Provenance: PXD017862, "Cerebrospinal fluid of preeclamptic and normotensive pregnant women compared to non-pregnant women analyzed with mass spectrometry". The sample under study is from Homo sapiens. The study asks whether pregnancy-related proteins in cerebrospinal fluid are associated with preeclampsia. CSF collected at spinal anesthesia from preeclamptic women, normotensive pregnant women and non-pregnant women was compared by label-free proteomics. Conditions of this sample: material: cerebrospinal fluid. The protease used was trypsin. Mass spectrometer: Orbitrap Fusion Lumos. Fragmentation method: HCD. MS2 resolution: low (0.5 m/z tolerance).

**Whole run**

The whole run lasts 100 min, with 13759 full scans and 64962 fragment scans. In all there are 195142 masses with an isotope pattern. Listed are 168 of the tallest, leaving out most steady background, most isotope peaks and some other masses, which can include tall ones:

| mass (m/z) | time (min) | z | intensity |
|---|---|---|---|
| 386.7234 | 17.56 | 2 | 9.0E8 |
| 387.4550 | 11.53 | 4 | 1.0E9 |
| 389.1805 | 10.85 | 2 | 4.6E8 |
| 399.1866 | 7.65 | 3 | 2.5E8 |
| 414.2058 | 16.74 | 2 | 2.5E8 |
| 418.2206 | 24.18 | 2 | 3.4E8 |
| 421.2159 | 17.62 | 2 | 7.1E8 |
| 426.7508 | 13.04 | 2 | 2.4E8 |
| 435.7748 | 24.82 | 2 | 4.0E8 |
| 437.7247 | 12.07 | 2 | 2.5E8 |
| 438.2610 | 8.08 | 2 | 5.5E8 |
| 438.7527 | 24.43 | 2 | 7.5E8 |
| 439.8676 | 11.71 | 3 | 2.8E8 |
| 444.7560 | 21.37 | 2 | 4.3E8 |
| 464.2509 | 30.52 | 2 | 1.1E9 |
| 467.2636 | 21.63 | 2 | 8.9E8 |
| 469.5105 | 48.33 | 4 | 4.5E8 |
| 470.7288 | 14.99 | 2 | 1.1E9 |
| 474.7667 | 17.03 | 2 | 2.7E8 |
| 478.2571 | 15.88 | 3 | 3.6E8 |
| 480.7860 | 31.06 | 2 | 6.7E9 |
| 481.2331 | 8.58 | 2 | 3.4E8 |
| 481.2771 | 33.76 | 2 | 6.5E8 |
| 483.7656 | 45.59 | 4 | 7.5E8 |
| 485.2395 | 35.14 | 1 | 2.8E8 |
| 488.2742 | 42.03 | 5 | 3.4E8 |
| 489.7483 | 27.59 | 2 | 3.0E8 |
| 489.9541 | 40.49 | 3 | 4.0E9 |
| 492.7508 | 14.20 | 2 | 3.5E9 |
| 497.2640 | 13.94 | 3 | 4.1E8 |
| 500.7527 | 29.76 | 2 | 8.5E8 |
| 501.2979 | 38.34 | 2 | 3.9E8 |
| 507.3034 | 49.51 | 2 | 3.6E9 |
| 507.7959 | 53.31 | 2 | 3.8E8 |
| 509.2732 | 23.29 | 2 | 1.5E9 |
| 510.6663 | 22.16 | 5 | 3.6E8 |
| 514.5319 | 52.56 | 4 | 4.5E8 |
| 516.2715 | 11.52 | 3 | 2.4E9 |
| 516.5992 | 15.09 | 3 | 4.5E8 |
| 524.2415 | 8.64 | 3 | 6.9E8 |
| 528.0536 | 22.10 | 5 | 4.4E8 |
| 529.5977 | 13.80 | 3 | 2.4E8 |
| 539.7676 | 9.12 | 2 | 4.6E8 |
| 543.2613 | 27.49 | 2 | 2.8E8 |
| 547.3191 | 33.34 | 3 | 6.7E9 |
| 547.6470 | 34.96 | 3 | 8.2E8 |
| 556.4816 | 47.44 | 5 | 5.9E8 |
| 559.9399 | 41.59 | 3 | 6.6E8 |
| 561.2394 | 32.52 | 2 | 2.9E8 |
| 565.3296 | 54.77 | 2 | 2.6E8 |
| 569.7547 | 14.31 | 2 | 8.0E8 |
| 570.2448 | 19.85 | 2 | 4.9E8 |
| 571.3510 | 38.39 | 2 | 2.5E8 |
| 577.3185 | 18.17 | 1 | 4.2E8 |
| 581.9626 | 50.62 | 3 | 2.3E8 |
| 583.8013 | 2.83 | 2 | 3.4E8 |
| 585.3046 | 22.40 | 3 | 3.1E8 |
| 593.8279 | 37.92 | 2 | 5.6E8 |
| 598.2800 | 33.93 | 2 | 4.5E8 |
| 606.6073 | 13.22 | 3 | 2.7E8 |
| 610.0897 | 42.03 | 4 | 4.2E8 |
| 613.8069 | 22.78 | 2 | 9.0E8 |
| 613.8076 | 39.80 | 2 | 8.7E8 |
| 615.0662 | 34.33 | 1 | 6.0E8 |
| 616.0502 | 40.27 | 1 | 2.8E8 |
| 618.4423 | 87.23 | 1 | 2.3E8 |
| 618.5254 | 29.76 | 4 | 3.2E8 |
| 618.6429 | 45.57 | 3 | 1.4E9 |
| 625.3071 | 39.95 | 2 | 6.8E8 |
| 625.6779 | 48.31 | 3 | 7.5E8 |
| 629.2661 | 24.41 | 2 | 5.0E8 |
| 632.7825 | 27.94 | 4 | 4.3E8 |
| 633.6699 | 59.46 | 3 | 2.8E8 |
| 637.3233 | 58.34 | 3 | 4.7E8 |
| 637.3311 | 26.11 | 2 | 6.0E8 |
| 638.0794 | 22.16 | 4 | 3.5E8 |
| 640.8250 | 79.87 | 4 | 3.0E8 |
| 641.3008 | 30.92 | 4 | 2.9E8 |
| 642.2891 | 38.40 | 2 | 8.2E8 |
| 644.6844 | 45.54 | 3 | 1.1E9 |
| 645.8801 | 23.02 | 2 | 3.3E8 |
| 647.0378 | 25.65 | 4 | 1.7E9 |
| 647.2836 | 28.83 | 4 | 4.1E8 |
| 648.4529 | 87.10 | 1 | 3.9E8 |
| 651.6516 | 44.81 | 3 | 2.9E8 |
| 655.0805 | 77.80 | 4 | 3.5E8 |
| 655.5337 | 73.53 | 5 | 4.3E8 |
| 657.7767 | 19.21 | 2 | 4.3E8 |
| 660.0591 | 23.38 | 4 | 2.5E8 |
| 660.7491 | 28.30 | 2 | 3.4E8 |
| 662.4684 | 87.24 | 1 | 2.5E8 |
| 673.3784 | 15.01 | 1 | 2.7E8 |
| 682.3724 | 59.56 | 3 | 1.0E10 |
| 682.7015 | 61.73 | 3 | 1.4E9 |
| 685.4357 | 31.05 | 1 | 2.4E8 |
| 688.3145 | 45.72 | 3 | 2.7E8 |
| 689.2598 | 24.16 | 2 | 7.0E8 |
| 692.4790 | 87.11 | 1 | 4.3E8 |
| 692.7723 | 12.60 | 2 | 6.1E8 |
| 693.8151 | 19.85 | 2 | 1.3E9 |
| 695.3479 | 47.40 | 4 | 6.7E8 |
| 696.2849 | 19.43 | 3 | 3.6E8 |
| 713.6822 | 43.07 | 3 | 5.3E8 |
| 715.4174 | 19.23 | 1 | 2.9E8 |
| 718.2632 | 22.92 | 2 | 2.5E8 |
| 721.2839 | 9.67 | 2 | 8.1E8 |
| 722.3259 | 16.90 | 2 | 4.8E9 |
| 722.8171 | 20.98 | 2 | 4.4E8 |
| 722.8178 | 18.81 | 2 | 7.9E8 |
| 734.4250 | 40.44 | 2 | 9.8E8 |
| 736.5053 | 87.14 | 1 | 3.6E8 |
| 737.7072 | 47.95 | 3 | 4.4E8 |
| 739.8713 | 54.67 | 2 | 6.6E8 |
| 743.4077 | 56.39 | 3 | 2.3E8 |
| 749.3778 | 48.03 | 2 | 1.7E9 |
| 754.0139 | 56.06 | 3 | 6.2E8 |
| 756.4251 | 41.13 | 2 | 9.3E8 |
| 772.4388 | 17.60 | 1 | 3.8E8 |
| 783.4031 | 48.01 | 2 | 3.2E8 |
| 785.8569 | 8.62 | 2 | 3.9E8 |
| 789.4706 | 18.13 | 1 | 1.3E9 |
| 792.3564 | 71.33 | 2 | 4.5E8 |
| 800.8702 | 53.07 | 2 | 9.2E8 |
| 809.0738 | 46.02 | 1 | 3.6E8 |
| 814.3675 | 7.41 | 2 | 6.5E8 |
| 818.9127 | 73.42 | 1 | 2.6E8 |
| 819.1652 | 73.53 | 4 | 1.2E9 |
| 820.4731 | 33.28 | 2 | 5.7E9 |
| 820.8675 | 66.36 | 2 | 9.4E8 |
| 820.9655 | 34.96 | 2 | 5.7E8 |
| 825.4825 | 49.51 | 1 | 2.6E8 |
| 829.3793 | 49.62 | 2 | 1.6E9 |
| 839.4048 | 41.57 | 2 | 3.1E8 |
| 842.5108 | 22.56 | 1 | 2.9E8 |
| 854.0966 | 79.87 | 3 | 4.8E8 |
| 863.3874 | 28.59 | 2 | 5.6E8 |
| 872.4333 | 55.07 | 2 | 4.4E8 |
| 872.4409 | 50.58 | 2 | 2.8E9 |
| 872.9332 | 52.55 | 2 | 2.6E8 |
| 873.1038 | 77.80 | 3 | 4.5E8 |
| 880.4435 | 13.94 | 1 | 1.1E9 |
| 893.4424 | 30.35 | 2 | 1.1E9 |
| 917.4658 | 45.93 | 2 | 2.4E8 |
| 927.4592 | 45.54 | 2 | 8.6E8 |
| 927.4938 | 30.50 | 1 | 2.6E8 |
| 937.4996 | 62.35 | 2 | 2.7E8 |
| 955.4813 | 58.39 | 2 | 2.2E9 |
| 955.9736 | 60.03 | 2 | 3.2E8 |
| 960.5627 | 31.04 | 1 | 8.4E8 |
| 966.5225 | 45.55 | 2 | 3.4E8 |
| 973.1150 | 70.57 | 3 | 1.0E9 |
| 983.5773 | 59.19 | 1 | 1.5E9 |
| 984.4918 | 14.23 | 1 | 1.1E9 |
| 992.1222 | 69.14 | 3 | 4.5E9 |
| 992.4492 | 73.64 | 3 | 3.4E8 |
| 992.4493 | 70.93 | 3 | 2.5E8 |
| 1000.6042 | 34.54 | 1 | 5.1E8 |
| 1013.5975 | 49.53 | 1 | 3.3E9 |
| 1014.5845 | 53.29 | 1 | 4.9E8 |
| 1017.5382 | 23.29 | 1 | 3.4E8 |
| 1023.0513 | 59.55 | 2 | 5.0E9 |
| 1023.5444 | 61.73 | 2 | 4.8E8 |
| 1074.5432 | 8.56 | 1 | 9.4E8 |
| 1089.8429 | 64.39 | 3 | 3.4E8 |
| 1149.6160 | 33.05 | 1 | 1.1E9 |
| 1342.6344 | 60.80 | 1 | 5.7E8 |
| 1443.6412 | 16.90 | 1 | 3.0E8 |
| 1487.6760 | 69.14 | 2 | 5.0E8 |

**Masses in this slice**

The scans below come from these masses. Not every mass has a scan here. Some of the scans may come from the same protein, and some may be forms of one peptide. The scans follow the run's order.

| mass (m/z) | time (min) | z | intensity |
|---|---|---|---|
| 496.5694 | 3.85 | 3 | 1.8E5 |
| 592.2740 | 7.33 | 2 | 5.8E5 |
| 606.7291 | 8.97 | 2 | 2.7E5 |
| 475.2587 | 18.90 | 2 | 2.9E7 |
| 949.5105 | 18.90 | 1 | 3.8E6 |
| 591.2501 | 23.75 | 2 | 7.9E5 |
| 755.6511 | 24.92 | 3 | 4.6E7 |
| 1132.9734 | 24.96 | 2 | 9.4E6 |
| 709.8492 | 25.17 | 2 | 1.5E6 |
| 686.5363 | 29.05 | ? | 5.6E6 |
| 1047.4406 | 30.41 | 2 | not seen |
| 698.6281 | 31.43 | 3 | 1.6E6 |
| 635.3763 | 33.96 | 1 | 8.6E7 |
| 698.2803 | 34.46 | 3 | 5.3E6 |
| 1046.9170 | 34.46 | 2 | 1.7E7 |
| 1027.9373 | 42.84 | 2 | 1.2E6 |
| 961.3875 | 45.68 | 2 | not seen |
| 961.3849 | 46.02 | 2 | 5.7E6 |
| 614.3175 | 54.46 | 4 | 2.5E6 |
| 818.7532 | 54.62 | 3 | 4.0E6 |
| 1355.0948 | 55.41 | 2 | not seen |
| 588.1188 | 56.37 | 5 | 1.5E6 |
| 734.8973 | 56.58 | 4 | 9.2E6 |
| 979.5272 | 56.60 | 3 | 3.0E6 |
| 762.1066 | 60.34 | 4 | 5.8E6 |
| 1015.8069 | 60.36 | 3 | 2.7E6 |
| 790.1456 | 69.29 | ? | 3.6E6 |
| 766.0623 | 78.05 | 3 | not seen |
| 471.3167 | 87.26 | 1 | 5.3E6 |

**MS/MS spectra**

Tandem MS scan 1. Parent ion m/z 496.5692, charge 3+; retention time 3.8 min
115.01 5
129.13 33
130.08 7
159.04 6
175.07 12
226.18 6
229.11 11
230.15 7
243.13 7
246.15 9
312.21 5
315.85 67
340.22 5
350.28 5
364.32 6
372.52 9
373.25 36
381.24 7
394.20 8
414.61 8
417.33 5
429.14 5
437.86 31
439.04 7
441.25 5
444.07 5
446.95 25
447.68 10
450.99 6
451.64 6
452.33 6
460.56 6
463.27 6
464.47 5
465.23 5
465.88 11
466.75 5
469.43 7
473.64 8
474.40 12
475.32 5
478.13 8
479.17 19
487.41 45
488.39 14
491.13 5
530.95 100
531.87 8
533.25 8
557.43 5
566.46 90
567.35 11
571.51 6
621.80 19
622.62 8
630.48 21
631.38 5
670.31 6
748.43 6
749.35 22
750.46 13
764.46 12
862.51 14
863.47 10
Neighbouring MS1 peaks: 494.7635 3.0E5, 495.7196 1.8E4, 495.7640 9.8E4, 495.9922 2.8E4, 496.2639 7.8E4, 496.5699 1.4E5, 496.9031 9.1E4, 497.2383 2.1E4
Interpreted peaks:
y1 +R 175.07
y6++ 315.85
y7++ +N[+0.9840] 373.25
y8++ +E 437.86
y9++ +V 487.41
y10++ +S 530.95
y11++ +A 566.46
b2 +GG 115.01
b3 +N 229.11
y4-H2O 441.25
b4-NH3 340.22
y6 or y12++ 630.48
Assignment: GGNQASVEN[+0.9840]GNAGRR (0.70) / GGNQASVENGN[+0.9840]AGRR (0.30)
Same sequence; the site is what is uncertain.
Source protein: Extracellular superoxide dismutase [Cu-Zn] (SOD3, P08294)

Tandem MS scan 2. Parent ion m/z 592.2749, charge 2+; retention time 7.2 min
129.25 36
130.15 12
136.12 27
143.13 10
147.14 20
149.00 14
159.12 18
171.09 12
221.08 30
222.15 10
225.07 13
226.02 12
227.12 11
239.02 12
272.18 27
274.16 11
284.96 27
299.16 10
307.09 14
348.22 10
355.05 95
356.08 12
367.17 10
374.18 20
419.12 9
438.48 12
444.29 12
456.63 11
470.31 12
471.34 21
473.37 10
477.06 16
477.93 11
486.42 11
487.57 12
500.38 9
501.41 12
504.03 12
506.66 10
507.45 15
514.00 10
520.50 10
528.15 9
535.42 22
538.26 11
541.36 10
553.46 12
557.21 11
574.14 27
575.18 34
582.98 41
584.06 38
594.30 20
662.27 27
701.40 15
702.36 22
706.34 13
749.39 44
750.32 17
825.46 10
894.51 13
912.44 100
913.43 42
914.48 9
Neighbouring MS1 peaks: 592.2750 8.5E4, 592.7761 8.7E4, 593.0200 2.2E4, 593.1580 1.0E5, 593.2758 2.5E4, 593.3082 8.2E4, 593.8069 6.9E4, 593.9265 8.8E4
Interpreted peaks:
y1 +K 147.14
y5 575.18
y6 +S 662.27
y7 +S 749.39
y8 +Y 912.44
b2 +TG 159.12
b3 +I 272.18
y1-H2O 129.25
parent-H2O++ 582.98
immonium Y 136.12
y7 13C 750.32
y8 13C 913.43
Assignment: TGIYSSTSCHK (0.99)
Source protein: Pro-cathepsin H (CTSH, P09668)

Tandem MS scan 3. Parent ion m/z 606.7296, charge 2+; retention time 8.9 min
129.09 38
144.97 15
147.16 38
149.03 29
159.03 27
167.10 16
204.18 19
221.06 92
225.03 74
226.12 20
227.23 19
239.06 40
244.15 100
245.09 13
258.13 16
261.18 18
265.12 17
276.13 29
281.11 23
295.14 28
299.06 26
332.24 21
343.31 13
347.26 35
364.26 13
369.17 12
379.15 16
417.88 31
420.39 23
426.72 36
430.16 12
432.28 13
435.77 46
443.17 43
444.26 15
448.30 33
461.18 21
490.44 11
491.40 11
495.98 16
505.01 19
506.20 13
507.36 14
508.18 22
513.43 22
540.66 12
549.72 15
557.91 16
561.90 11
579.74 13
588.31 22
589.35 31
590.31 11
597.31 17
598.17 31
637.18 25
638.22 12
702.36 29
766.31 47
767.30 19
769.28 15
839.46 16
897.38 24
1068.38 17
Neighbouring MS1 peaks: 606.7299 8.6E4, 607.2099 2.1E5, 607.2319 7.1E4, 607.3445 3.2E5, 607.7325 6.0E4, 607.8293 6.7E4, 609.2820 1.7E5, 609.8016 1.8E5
Interpreted peaks:
y1 +K 147.16
y2 +E 276.13
y3 +C 379.15
y4 +E 508.18
y5 +E 637.18
y6 +E 766.31
y7 +M 897.38
y9 +GN 1068.38
b2 +GS 144.97
y1-H2O 129.09
y2-H2O 258.13
b4-NH3 299.06
b5-NH3 430.16
parent-H2O++ 598.17
y5 13C 638.22
y6 13C 767.30
Assignment: GSGNMEEECEK (0.99)
Source protein: GDNF family receptor alpha-2 (GFRA2, O00451)

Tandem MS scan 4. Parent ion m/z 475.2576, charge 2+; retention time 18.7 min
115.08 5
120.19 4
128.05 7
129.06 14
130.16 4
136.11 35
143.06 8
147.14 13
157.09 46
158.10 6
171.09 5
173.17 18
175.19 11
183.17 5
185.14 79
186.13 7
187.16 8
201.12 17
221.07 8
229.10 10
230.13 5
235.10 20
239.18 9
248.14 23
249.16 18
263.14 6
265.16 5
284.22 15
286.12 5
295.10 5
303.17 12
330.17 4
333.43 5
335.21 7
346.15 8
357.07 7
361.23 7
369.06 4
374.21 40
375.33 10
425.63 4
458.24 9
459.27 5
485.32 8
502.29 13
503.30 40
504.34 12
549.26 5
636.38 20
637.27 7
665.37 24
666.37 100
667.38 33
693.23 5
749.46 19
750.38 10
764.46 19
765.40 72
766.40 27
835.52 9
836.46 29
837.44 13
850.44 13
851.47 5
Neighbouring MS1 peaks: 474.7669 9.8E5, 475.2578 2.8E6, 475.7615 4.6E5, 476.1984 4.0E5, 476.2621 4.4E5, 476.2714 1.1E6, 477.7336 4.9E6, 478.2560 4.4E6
Interpreted peaks:
y1 +R 175.19
y3 +GA 303.17
y4 +A 374.21
y5 +Q[+0.9840] 503.30
y6 +Y 666.37
y7 +V 765.40
y8 +A 836.46
b2 +LA 185.14
b3 +V 284.22
y2-NH3 229.10
y3-NH3 286.12
y5-H2O 485.32
a2 or y1-H2O 157.09
immonium Y 136.11
y4 13C 375.33
y5 13C 504.34
y6 13C 667.38
y7 13C 766.40
y8 13C 837.44
Assignment: LAVYQ[+0.9840]AGAR (0.90)
Source protein: Apolipoprotein E (APOE, P02649)

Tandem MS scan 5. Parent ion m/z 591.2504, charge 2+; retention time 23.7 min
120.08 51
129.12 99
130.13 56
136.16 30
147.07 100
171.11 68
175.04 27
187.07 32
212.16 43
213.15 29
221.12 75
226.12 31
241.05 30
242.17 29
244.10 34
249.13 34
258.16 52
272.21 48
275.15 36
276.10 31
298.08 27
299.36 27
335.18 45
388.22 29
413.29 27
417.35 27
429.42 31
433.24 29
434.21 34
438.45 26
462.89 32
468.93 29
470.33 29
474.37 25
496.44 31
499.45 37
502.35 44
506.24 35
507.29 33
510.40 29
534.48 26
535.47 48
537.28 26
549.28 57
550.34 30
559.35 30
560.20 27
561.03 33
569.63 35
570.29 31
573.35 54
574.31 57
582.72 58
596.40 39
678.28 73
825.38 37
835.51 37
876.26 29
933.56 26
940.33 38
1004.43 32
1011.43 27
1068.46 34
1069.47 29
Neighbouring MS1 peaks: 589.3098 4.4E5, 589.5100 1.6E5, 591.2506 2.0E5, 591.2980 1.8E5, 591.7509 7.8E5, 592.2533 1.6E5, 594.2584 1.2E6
Interpreted peaks:
y1 +R 175.04
y3 +CG 335.18
y4 +V 434.21
y5 +D 549.28
y5++ 275.15
y6 +E 678.28
y7 +M[+15.9949] 825.38
y7++ 413.29
y8 +D 940.33
y9 +A 1011.43
y9++ 506.24
y10 +G 1068.46
b2 +LG 171.11
b3 +A 242.17
y10 13C 1069.47
Assignment: LGADM[+15.9949]EDVCGR (0.99)
Source protein: Apolipoprotein E (APOE, P02649)

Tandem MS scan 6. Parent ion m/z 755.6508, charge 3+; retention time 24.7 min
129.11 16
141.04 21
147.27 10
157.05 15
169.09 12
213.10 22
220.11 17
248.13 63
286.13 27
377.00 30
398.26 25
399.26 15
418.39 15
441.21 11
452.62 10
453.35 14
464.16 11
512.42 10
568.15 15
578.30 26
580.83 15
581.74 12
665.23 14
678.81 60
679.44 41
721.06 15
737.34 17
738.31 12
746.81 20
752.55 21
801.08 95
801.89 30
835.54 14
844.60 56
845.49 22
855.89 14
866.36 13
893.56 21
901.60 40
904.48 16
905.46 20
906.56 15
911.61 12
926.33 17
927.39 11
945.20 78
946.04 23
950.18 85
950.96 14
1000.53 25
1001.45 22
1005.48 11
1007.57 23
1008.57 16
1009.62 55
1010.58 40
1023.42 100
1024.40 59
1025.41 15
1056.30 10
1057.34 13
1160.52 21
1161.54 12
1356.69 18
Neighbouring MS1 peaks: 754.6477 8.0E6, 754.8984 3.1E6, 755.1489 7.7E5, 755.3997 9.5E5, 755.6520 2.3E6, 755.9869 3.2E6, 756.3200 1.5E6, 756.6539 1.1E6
Interpreted peaks:
y1 +K 147.27
y4 +C[+57.0215]C[+57.0215]T 568.15
y8 926.33
y9 +P 1023.42
y9++ 512.42
y10 +H 1160.52
y10++ 580.83
y12 +PV 1356.69
y12++ 678.81
y13++ +F 752.55
y14++ +P 801.08
y15++ +S 844.60
y16++ +N 901.60
y17++ +S 945.20
b3 +SC[+57.0215]E 377.00
b4 +S 464.16
b5 +N 578.30
b6 +S 665.23
y1-H2O 129.11
y9-H2O 1005.48
y15-H2O++ 835.54
a2 220.11
y2 or b2 248.13
b18-H2O++ or y18-H2O++ 1000.53
y18++ or b18++ 1009.62
y8 13C 927.39
y9 13C 1024.40
y10 13C 1161.54
Assignment: SC[+57.0215]ESNSPFPVHPGTAEC[+57.0215]C[+57.0215]TK (0.99)
Source protein: Vitamin D-binding protein (GC, P02774)

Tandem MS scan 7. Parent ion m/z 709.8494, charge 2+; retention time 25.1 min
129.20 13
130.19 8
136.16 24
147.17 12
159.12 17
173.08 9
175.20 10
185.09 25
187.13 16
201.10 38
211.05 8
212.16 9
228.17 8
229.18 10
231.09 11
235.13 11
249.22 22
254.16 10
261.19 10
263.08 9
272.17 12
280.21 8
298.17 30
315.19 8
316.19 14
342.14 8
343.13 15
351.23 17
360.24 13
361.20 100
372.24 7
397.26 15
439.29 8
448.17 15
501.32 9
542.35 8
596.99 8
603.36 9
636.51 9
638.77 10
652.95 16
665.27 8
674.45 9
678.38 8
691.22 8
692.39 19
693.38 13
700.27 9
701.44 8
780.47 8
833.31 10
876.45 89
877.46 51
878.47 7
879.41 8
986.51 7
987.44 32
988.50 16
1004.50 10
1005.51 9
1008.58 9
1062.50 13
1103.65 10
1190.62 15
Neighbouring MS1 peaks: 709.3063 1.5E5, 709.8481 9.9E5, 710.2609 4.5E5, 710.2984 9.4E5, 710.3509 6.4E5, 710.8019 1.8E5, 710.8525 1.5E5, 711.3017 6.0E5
Interpreted peaks:
y1 +R 175.20
y3 +GK 360.24
y7 876.45
y8 +Q 1004.50
y10 +AD 1190.62
b2 +Q[+0.9840]V 229.18
b6 674.45
y3-H2O 342.14
y3-NH3 343.13
y5-NH3 542.35
y8-H2O 986.51
y8-NH3 987.44
b2-H2O 211.05
b2-NH3 212.16
b4-H2O 397.26
a2 201.10
a3 272.17
immonium W 159.12
y7 13C 877.46
Assignment: Q[+0.9840]VADQMWQAGKR (0.85) / other (0.15)
Source protein: Protein YIPF3 (YIPF3, Q9GZM5)

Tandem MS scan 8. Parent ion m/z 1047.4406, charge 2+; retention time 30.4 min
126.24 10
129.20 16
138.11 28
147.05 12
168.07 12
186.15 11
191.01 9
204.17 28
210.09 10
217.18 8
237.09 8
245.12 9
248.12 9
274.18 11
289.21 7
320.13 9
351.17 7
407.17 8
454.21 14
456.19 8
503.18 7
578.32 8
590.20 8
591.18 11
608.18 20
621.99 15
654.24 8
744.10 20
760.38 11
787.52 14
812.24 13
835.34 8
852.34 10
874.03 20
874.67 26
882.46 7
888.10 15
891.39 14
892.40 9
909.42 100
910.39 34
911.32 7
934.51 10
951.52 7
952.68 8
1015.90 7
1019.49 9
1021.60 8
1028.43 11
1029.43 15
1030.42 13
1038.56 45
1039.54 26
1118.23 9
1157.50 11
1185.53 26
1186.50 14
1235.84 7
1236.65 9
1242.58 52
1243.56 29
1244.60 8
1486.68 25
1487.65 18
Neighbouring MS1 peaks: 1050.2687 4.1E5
Interpreted peaks:
y1 +K 147.05
y2 +T 248.12
y3 +C 351.17
y4 +C 454.21
y6 +AE 654.24
y8 +GT 812.24
y9 +P 909.42
y12 +PVH 1242.58
y12++ 621.99
y14 +PF 1486.68
y14++ 744.10
y15++ +S 787.52
y17++ +SN 888.10
y18++ +E 952.68
b2 +SC 191.01
b3 +E 320.13
b4 +S 407.17
b6 +NS 608.18
b8 +PF 852.34
b11 +PVH 1185.53
y1-H2O 129.20
y9-H2O 891.39
y10-H2O 1028.43
y10-NH3 1029.43
b5-H2O 503.18
b6-H2O 590.20
b6-NH3 591.18
b8-NH3 835.34
a11 1157.50
parent-H2O++ 1038.56
y9 13C 910.39
b11 13C 1186.50
y12 13C 1243.56
y14 13C 1487.65
Assignment: SCESNSPFPVHPGTAECCTK (0.99)
Source protein: Vitamin D-binding protein (GC, P02774)

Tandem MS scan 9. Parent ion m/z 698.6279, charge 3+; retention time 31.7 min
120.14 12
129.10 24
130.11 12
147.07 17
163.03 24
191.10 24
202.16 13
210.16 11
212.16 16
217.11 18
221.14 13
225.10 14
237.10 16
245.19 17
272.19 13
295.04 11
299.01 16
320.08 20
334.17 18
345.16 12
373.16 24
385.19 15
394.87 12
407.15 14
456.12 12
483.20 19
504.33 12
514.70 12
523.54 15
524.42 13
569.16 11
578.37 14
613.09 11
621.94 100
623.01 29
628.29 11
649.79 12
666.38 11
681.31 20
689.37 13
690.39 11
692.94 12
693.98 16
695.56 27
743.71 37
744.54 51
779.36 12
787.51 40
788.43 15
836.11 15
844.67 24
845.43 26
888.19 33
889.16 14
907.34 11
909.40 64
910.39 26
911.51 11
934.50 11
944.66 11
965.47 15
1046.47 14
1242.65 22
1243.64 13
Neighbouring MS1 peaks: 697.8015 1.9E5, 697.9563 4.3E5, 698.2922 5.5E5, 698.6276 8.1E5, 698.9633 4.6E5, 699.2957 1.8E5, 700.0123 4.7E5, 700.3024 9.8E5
The same neutral mass as scan 8, in a different charge state. Shared peaks include scan 8's b4, y1, y9, y12, y12++, y14++, y15++ and y17++.
Interpreted peaks:
y1 +K 147.07
y9 909.40
y10 +H 1046.47
y12 +PV 1242.65
y12++ 621.94
y13++ +F 695.56
y14++ +P 743.71
y15++ +S 787.51
y16++ +N 844.67
y17++ +S 888.19
b2 +SC 191.10
b3 +E 320.08
b4 +S 407.15
y1-H2O 129.10
y3-NH3 334.17
b19-H2O++ 965.47
a2 163.03
parent-H2O+++ 692.94
immonium F 120.14
y9 13C 910.39
y12 13C 1243.64
Assignment: SCESNSPFPVHPGTAECCTK (0.99)
Source protein: Vitamin D-binding protein (GC, P02774)

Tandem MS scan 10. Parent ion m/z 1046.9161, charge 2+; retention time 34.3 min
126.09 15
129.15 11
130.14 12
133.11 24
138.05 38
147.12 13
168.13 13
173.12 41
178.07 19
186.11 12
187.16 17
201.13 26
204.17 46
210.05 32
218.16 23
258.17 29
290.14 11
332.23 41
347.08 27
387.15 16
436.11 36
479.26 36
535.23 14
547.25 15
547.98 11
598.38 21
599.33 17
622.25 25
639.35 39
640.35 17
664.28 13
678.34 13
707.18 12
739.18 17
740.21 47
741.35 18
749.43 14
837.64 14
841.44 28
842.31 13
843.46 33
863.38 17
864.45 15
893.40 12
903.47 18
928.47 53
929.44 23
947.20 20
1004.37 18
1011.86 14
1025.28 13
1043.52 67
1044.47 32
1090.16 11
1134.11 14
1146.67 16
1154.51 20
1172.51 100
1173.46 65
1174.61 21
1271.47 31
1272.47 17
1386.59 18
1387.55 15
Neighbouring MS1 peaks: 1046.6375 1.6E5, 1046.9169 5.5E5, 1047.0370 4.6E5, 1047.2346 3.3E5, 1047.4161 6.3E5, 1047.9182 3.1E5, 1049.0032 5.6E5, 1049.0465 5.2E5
Interpreted peaks:
y1 +K 147.12
y2 +A 218.16
y3 +N 332.23
y4 +F 479.26
y5 +C[+57.0215] 639.35
y6 +T 740.21
y7 +T 841.44
y8 +S 928.47
y9 +D 1043.52
y10 +E 1172.51
y11 +V 1271.47
y12 +D 1386.59
b2 +SL 201.13
b3 +G 258.17
b4 +E 387.15
b5 +C[+57.0215] 547.25
b6 +C[+57.0215] 707.18
y1-H2O 129.15
y1-NH3 130.14
y5-NH3 622.25
y10-H2O 1154.51
b8-H2O 903.47
a2 173.12
a8 893.40
y5 13C 640.35
y6 13C 741.35
y7 13C 842.31
y8 13C 929.44
y9 13C 1044.47
y10 13C 1173.46
y11 13C 1272.47
y12 13C 1387.55
Assignment: SLGEC[+57.0215]C[+57.0215]DVEDSTTC[+57.0215]FNAK (0.99)
Source protein: Vitamin D-binding protein (GC, P02774)

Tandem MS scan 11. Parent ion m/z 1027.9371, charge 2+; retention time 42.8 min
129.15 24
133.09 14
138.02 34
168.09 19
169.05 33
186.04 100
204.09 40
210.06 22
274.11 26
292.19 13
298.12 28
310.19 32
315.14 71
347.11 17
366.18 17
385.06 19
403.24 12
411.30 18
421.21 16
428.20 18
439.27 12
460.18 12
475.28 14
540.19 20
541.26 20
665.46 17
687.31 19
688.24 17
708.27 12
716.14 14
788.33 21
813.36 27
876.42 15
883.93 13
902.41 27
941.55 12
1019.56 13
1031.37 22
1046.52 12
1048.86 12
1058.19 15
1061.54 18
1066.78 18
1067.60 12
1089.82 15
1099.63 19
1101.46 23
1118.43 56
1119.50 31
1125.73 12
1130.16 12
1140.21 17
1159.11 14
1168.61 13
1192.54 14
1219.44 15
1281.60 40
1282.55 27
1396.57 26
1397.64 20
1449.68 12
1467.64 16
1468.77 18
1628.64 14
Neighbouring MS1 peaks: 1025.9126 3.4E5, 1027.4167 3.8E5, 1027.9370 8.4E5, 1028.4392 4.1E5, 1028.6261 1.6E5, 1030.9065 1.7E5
Interpreted peaks:
y2 +YK 310.19
y3 +E 439.27
y4 +T 540.19
y5 +F 687.31
y6 +T 788.33
y7 +N 902.41
y8 +E 1031.37
y9 +S 1118.43
y10 +Y 1281.60
y11 +D 1396.57
y12 +A 1467.64
b2 +GQ 186.04
b3 +E 315.14
b4 +L 428.20
y1-H2O 129.15
y2-H2O 292.19
y3-H2O 421.21
y9-NH3 1101.46
b2-H2O 168.09
b2-NH3 169.05
b3-NH3 298.12
b4-NH3 411.30
y9 13C 1119.50
y10 13C 1282.55
y11 13C 1397.64
y12 13C 1468.77
Assignment: GQELC[+57.0215]ADYSENTFTEYK (0.99)
Source protein: Vitamin D-binding protein (GC, P02774)

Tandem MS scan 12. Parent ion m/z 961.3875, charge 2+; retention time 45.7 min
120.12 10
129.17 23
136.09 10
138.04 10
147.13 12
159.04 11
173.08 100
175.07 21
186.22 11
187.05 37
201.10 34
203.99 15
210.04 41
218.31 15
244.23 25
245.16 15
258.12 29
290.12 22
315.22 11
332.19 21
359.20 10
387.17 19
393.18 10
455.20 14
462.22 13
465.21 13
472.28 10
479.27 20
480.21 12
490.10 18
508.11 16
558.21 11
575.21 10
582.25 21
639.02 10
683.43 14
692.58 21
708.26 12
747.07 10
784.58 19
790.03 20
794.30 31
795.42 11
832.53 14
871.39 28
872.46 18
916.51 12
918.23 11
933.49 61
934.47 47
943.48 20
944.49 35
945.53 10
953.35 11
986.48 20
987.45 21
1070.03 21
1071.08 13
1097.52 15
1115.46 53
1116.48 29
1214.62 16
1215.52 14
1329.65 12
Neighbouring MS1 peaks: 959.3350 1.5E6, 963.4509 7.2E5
Relative to scan 10, the neutral mass is about 171.06 Da lighter. Shared peaks include scan 10's b2, b3, b4, y1, y3 and y4.
Interpreted peaks:
y1 +K 147.13
y3 +NA 332.19
y4 +F 479.27
y5 +C 582.25
y6 +T 683.43
y8 +ST 871.39
y9 +D 986.48
y10 +E 1115.46
y10++ 558.21
y11 +V 1214.62
y12 +D 1329.65
b2 +SL 201.10
b3 +G 258.12
b4 +E 387.17
b5 +C 490.10
b7 +CD 708.26
y1-H2O 129.17
b6-H2O 575.21
a2 173.08
a4 359.20
a5 or y4-NH3 462.22
b9-H2O or y17++ 918.23
immonium F 120.12
y8 13C 872.46
y10 13C 1116.48
y11 13C 1215.52
Assignment: SLGECCDVEDSTTCFNAK (0.99)
Source protein: Vitamin D-binding protein (GC, P02774)

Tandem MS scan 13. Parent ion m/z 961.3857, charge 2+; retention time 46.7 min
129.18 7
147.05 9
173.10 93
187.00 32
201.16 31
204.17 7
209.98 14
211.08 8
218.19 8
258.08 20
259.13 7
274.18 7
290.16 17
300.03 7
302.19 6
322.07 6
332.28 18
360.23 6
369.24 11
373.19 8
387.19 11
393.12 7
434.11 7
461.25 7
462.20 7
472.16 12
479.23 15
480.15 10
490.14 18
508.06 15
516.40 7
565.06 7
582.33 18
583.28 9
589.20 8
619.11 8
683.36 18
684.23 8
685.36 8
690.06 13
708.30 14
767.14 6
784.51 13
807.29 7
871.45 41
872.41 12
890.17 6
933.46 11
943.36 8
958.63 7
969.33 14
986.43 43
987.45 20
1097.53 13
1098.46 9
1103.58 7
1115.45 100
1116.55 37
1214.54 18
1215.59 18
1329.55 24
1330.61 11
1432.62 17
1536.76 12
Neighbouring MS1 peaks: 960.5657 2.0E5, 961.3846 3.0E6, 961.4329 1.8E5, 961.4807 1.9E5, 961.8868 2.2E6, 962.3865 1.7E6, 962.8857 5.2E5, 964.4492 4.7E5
The same precursor as scan 12. Recurring here: that scan's y4, y5, y6, y8, y9, y10, y11 and y12.
Interpreted peaks:
y1 +K 147.05
y2 +A 218.19
y3 +N 332.28
y4 +F 479.23
y5 +C 582.33
y6 +T 683.36
y7 +T 784.51
y8 +S 871.45
y9 +D 986.43
y10 +E 1115.45
y11 +V 1214.54
y12 +D 1329.55
y13 +C 1432.62
b2 +SL 201.16
b3 +G 258.08
b4 +E 387.19
b5 +C 490.14
b7 +CD 708.30
b8 +V 807.29
y1-H2O 129.18
y4-H2O 461.25
y10-H2O 1097.53
b4-H2O 369.24
b5-H2O 472.16
a2 173.10
y5 13C 583.28
y6 13C 684.23
y8 13C 872.41
y9 13C 987.45
y10 13C 1116.55
y12 13C 1330.61
Assignment: SLGECCDVEDSTTCFNAK (0.99)
Source protein: Vitamin D-binding protein (GC, P02774)

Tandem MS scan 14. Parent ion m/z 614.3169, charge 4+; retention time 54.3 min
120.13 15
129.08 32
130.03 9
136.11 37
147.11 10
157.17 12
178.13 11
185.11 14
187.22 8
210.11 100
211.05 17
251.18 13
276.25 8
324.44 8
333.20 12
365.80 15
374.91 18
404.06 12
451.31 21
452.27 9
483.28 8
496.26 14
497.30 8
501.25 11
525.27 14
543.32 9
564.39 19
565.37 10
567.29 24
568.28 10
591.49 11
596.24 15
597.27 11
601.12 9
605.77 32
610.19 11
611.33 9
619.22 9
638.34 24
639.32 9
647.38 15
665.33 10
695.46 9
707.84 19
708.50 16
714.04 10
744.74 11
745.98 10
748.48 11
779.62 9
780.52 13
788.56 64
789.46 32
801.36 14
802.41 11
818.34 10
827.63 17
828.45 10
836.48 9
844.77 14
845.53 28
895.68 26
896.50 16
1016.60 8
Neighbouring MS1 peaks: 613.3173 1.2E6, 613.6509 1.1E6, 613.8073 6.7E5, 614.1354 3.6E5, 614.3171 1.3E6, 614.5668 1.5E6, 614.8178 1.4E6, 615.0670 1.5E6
Interpreted peaks:
y1 +K 147.11
y2 +E 276.25
y3 +G 333.20
y4 +Y 496.26
y5 +A 567.29
y6 +A 638.34
y7 +Y 801.36
y9 +SQ 1016.60
y14++ 788.56
y16++ +TL 895.68
b2 +HL 251.18
b4 +SL 451.31
b5 +L 564.39
b6 +T 665.33
b11++ 619.22
b15++ 827.63
y1-H2O 129.08
b6-H2O 647.38
b7-H2O 748.48
immonium Y 136.11
y5 13C 568.28
y6 13C 639.32
Assignment: HLSLLTTLSNRVCSQYAAYGEK (0.99)
Source protein: Vitamin D-binding protein (GC, P02774)

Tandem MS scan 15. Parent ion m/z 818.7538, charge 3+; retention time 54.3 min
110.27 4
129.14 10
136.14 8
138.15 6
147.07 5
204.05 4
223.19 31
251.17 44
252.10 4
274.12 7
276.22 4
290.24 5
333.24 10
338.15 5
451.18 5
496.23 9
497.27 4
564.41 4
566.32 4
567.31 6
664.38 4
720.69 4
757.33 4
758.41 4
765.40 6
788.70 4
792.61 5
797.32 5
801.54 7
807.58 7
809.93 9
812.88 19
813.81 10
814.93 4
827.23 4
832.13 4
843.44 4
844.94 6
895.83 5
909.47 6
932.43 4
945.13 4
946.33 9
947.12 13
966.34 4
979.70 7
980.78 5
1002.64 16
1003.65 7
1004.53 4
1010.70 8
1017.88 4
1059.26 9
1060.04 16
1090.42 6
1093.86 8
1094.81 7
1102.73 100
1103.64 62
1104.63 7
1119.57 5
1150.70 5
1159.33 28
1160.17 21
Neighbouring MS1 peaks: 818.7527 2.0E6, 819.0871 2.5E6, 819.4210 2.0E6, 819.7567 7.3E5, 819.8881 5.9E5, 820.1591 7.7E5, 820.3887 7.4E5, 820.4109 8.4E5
Same neutral mass as scan 14, in a different charge state and at about the same time. Recurring here: that scan's b5, y1, y2, y3, y4, y5, y7 and y14++.
Interpreted peaks:
y1 +K 147.07
y2 +E 276.22
y3 +G 333.24
y4 +Y 496.23
y5 +A 567.31
y7 +YA 801.54
y10 +CSQ 1119.57
y14++ 788.70
y15++ +L 844.94
y17++ +TT 946.33
y18++ +L 1002.64
y19++ +L 1059.26
y20++ +S 1102.73
y21++ +L 1159.33
b2 +HL 251.17
b3 +S 338.15
b4 +L 451.18
b5 +L 564.41
y1-H2O 129.14
a2 223.19
parent-H2O+++ 812.88
immonium Y 136.14
Assignment: HLSLLTTLSNRVCSQYAAYGEK (0.99)
Source protein: Vitamin D-binding protein (GC, P02774)

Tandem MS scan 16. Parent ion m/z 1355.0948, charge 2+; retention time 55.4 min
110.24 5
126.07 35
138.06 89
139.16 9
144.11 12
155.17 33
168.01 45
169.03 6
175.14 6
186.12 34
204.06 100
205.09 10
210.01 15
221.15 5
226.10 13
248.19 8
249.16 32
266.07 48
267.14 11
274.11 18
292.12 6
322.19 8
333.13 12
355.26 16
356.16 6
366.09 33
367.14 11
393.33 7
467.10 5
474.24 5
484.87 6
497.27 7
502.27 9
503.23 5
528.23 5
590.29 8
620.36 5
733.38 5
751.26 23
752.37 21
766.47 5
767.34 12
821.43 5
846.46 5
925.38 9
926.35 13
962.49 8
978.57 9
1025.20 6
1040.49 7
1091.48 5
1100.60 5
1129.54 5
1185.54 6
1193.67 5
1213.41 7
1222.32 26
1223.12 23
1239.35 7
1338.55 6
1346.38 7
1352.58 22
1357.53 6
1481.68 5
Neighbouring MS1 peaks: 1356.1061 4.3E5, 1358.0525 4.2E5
Interpreted peaks:
y1 +R 175.14
y2 +F 322.19
y3 +A 393.33
y11 1352.58
y12 +E 1481.68
y20++ 1222.32
b2 +HQ 266.07
b5 +PQE 620.36
b6 +F 767.34
y16-H2O++ 962.49
b2-H2O 248.19
b2-NH3 249.16
b4-NH3 474.24
b7-H2O 846.46
b11-H2O 1338.55
Assignment: HQPQEFPTYVEPTN[+0.9840]DEIC[+57.0215]EAFR at M+1 (0.20) / HQPQ[+0.9840]EFPTYVEPTN[+0.9840]DEIC[+57.0215]EAFR (0.10) / other (0.70)
The 1 Da shift has two readings: isotope or deamidation.
Source protein: Vitamin D-binding protein (GC, P02774), if the peptide is right

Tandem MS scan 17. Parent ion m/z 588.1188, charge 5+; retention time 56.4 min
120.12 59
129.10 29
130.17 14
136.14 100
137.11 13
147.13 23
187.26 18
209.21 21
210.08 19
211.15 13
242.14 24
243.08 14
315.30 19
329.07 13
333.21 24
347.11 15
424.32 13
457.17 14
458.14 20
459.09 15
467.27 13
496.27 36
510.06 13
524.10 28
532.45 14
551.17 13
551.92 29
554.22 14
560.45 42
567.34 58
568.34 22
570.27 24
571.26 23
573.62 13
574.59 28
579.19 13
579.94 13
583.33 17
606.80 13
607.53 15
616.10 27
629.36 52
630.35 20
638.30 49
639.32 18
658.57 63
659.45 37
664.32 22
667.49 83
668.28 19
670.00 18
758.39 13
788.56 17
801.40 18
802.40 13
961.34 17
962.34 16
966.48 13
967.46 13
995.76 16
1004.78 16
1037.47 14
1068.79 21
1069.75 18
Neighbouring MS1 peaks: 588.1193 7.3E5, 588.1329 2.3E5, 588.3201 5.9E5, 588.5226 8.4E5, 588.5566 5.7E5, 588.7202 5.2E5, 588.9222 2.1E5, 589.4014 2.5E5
Against scan 15, the neutral mass is about 482.32 Da heavier. Shared peaks include that scan's y1, y3, y4, y5, y7 and y14++.
Interpreted peaks:
y1 +K 147.13
y3 +GE 333.21
y4 +Y 496.27
y5 +A 567.34
y6 +A 638.30
y7 +Y 801.40
y10++ +CSQ 560.45
y14++ 788.56
b2 +LQ 242.14
b8++ 467.27
b9++ +L 524.10
b10++ +T 574.59
b17++ 961.34
b18++ +S 1004.78
b19++ +Q 1068.79
y1-H2O 129.10
b18-H2O++ 995.76
immonium Y 136.14
y5 13C 568.34
y6 13C 639.32
Assignment: LQLKHLSLLTTLSNRVCSQYAAYGEK (0.99)
Source protein: Vitamin D-binding protein (GC, P02774)

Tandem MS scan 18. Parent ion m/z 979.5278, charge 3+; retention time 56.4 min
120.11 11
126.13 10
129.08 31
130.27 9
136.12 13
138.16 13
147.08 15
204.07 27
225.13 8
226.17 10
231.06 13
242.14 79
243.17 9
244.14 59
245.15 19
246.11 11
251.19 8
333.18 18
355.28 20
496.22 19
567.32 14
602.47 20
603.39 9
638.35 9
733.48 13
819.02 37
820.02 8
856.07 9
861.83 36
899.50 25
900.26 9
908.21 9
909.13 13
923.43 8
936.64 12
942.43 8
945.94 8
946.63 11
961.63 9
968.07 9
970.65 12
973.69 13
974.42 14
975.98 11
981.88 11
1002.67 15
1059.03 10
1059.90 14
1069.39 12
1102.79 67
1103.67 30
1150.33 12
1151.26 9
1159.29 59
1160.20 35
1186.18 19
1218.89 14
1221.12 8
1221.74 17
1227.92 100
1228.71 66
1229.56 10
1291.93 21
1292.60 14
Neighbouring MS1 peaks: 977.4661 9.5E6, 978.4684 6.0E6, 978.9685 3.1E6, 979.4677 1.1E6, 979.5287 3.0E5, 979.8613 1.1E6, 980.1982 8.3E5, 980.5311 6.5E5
The same neutral mass as scan 17, in a different charge state and at about the same time. The peaks in common include that scan's b2, y1, y3, y4, y5 and y6.
Interpreted peaks:
y1 +K 147.08
y3 +GE 333.18
y4 +Y 496.22
y5 +A 567.32
y6 +A 638.35
y17++ 945.94
y18++ +L 1002.67
y19++ +L 1059.03
y20++ +S 1102.79
y21++ +L 1159.29
y22++ +H 1227.92
y22+++ 819.02
y23++ +K 1291.93
y23+++ 861.83
b2 +LQ 242.14
b3 +L 355.28
b6 +KHL 733.48
b22++ 1221.12
y1-H2O 129.08
b2-NH3 225.13
b5-H2O 602.47
b20++ or y21-H2O++ 1150.33
parent-H2O+++ 973.69
immonium Y 136.12
Assignment: LQLKHLSLLTTLSNRVCSQYAAYGEK (0.99)
Source protein: Vitamin D-binding protein (GC, P02774)

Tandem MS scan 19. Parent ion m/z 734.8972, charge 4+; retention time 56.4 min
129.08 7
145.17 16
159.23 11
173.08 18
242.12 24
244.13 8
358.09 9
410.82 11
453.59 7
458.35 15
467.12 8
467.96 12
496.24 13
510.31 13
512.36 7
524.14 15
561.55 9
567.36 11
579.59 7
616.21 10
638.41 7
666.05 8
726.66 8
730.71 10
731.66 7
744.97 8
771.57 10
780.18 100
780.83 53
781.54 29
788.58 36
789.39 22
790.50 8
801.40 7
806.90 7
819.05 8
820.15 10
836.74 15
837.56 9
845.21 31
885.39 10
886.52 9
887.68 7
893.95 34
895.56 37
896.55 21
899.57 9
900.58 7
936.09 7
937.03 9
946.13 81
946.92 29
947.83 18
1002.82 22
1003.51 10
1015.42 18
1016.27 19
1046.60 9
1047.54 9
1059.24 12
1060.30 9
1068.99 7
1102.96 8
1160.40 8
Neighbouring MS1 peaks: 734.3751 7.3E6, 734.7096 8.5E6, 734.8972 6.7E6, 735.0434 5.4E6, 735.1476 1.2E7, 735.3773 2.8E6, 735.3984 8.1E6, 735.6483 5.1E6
Same neutral mass as scan 18, in a different charge state and at about the same time. Shared peaks include that scan's y4, y5, y6, y17++, y18++, y19++, y20++ and y22+++.
Interpreted peaks:
y4 496.24
y5 +A 567.36
y6 +A 638.41
y7 +Y 801.40
y9 +SQ 1016.27
y13++ 744.97
y14++ +S 788.58
y15++ +L 845.21
y16++ +T 895.56
y17++ +T 946.13
y18++ +L 1002.82
y19++ +L 1059.24
y20++ +S 1102.96
y22+++ +HL 819.05
b2 +LQ 242.12
b7++ 410.82
b8++ +L 467.12
b9 +L 1046.60
b9++ 524.14
b19++ 1068.99
y1-H2O 129.08
y17-H2O++ 937.03
parent-H2O++++ 730.71
Assignment: LQLKHLSLLTTLSNRVCSQYAAYGEK (0.99)
Source protein: Vitamin D-binding protein (GC, P02774)

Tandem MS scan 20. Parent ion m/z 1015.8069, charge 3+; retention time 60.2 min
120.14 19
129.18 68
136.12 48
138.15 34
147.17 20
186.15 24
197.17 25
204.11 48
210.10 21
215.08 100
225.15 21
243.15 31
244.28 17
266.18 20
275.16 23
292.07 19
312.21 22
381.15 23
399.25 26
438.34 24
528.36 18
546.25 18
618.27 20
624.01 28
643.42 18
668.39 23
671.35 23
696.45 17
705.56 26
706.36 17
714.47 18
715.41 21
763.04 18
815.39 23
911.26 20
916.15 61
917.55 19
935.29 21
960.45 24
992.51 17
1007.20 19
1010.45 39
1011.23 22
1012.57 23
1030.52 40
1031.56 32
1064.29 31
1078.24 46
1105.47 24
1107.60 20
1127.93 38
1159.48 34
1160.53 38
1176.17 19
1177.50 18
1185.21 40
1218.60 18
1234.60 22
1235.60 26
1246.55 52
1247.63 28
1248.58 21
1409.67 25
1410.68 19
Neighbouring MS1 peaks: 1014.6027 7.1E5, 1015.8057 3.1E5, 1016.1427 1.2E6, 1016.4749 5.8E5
Interpreted peaks:
y1 +K 147.17
y2 +K 275.16
y2++ 138.15
y3 +Y 438.34
y5 +TE 668.39
y6 +F 815.39
y8 +NT 1030.52
y9 +E 1159.48
y10 +S 1246.55
y10++ 624.01
y11 +Y 1409.67
y11++ 705.56
y12++ +D 763.04
y19++ 1127.93
y20++ +D 1185.21
b2 +EL 243.15
b10 1105.47
b11 +E 1234.60
b11++ 618.27
y8-H2O 1012.57
y20-H2O++ 1176.17
b2-H2O 225.15
b3-H2O 312.21
b5-H2O 546.25
b9-NH3 960.45
a2 215.08
immonium F 120.14
immonium Y 136.12
y8 13C 1031.56
y10 13C 1247.63
y11 13C 1410.68
Assignment: ELSSFIDKGQELCADYSENTFTEYKK (0.99)
Source protein: Vitamin D-binding protein (GC, P02774)

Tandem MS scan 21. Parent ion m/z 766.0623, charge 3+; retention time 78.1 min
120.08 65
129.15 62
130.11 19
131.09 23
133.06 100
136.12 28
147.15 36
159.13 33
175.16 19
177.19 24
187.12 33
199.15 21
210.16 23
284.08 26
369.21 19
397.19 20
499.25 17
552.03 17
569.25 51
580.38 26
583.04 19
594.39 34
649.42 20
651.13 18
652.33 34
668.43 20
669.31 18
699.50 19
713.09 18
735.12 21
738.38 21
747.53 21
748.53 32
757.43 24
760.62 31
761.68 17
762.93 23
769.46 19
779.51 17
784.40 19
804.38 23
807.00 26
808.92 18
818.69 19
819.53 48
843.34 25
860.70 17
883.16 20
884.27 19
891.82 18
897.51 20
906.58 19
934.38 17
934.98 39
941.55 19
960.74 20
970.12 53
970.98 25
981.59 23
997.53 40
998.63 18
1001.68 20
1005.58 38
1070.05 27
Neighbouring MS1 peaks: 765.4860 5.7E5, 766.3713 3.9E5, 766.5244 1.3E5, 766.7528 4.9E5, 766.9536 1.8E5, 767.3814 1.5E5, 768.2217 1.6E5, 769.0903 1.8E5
Interpreted peaks: no assignments
Assignment: unidentified

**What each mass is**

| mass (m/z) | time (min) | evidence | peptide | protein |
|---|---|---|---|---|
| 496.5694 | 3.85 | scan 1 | GGNQASVEN[+0.9840]GNAGRR (site uncertain) | SOD3 |
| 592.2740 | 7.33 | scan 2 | TGIYSSTSCHK | CTSH |
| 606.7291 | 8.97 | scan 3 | GSGNMEEECEK | GFRA2 |
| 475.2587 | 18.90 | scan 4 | LAVYQ[+0.9840]AGAR | APOE |
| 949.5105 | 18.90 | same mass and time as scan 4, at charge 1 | LAVYQ[+0.9840]AGAR | APOE |
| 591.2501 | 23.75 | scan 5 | LGADM[+15.9949]EDVCGR | APOE |
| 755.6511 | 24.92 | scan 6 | SC[+57.0215]ESNSPFPVHPGTAEC[+57.0215]C[+57.0215]TK | GC |
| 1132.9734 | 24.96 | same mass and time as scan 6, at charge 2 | SC[+57.0215]ESNSPFPVHPGTAEC[+57.0215]C[+57.0215]TK | GC |
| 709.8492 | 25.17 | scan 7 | Q[+0.9840]VADQMWQAGKR | YIPF3 |
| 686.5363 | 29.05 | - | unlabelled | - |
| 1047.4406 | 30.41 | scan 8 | SCESNSPFPVHPGTAECCTK | GC |
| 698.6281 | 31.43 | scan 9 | SCESNSPFPVHPGTAECCTK | GC |
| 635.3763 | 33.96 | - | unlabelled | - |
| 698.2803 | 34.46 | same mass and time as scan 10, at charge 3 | SLGEC[+57.0215]C[+57.0215]DVEDSTTC[+57.0215]FNAK | GC |
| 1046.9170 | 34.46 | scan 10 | SLGEC[+57.0215]C[+57.0215]DVEDSTTC[+57.0215]FNAK | GC |
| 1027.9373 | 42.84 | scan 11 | GQELC[+57.0215]ADYSENTFTEYK | GC |
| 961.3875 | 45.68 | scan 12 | SLGECCDVEDSTTCFNAK | GC |
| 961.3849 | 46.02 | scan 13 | SLGECCDVEDSTTCFNAK | GC |
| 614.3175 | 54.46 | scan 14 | HLSLLTTLSNRVCSQYAAYGEK | GC |
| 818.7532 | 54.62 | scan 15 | HLSLLTTLSNRVCSQYAAYGEK | GC |
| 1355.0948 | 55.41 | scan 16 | HQPQEFPTYVEPTN[+0.9840]DEIC[+57.0215]EAFR at M+1 (only a guess) | GC, if the peptide is right |
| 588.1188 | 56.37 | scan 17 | LQLKHLSLLTTLSNRVCSQYAAYGEK | GC |
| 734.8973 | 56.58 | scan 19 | LQLKHLSLLTTLSNRVCSQYAAYGEK | GC |
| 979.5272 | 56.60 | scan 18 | LQLKHLSLLTTLSNRVCSQYAAYGEK | GC |
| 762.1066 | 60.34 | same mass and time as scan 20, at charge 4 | ELSSFIDKGQELCADYSENTFTEYKK | GC |
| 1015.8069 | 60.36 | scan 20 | ELSSFIDKGQELCADYSENTFTEYKK | GC |
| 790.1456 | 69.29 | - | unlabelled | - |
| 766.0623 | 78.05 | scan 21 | unlabelled | - |
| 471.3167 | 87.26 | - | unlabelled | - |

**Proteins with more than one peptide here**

- Scans 4 and 5: 2 peptides of Apolipoprotein E (APOE, P02649). These scans cover residues 122-132 and 177-185 of its 317 residues.
- Scans 6, 8, 9, 10, 11, 12, 13, 14, 15, 17, 18, 19 and 20: 6 peptides of Vitamin D-binding protein (GC, P02774). These scans cover residues 95-114, 204-229, 371-388 and 395-420 of its 474 residues. Scan 16 may belong here too.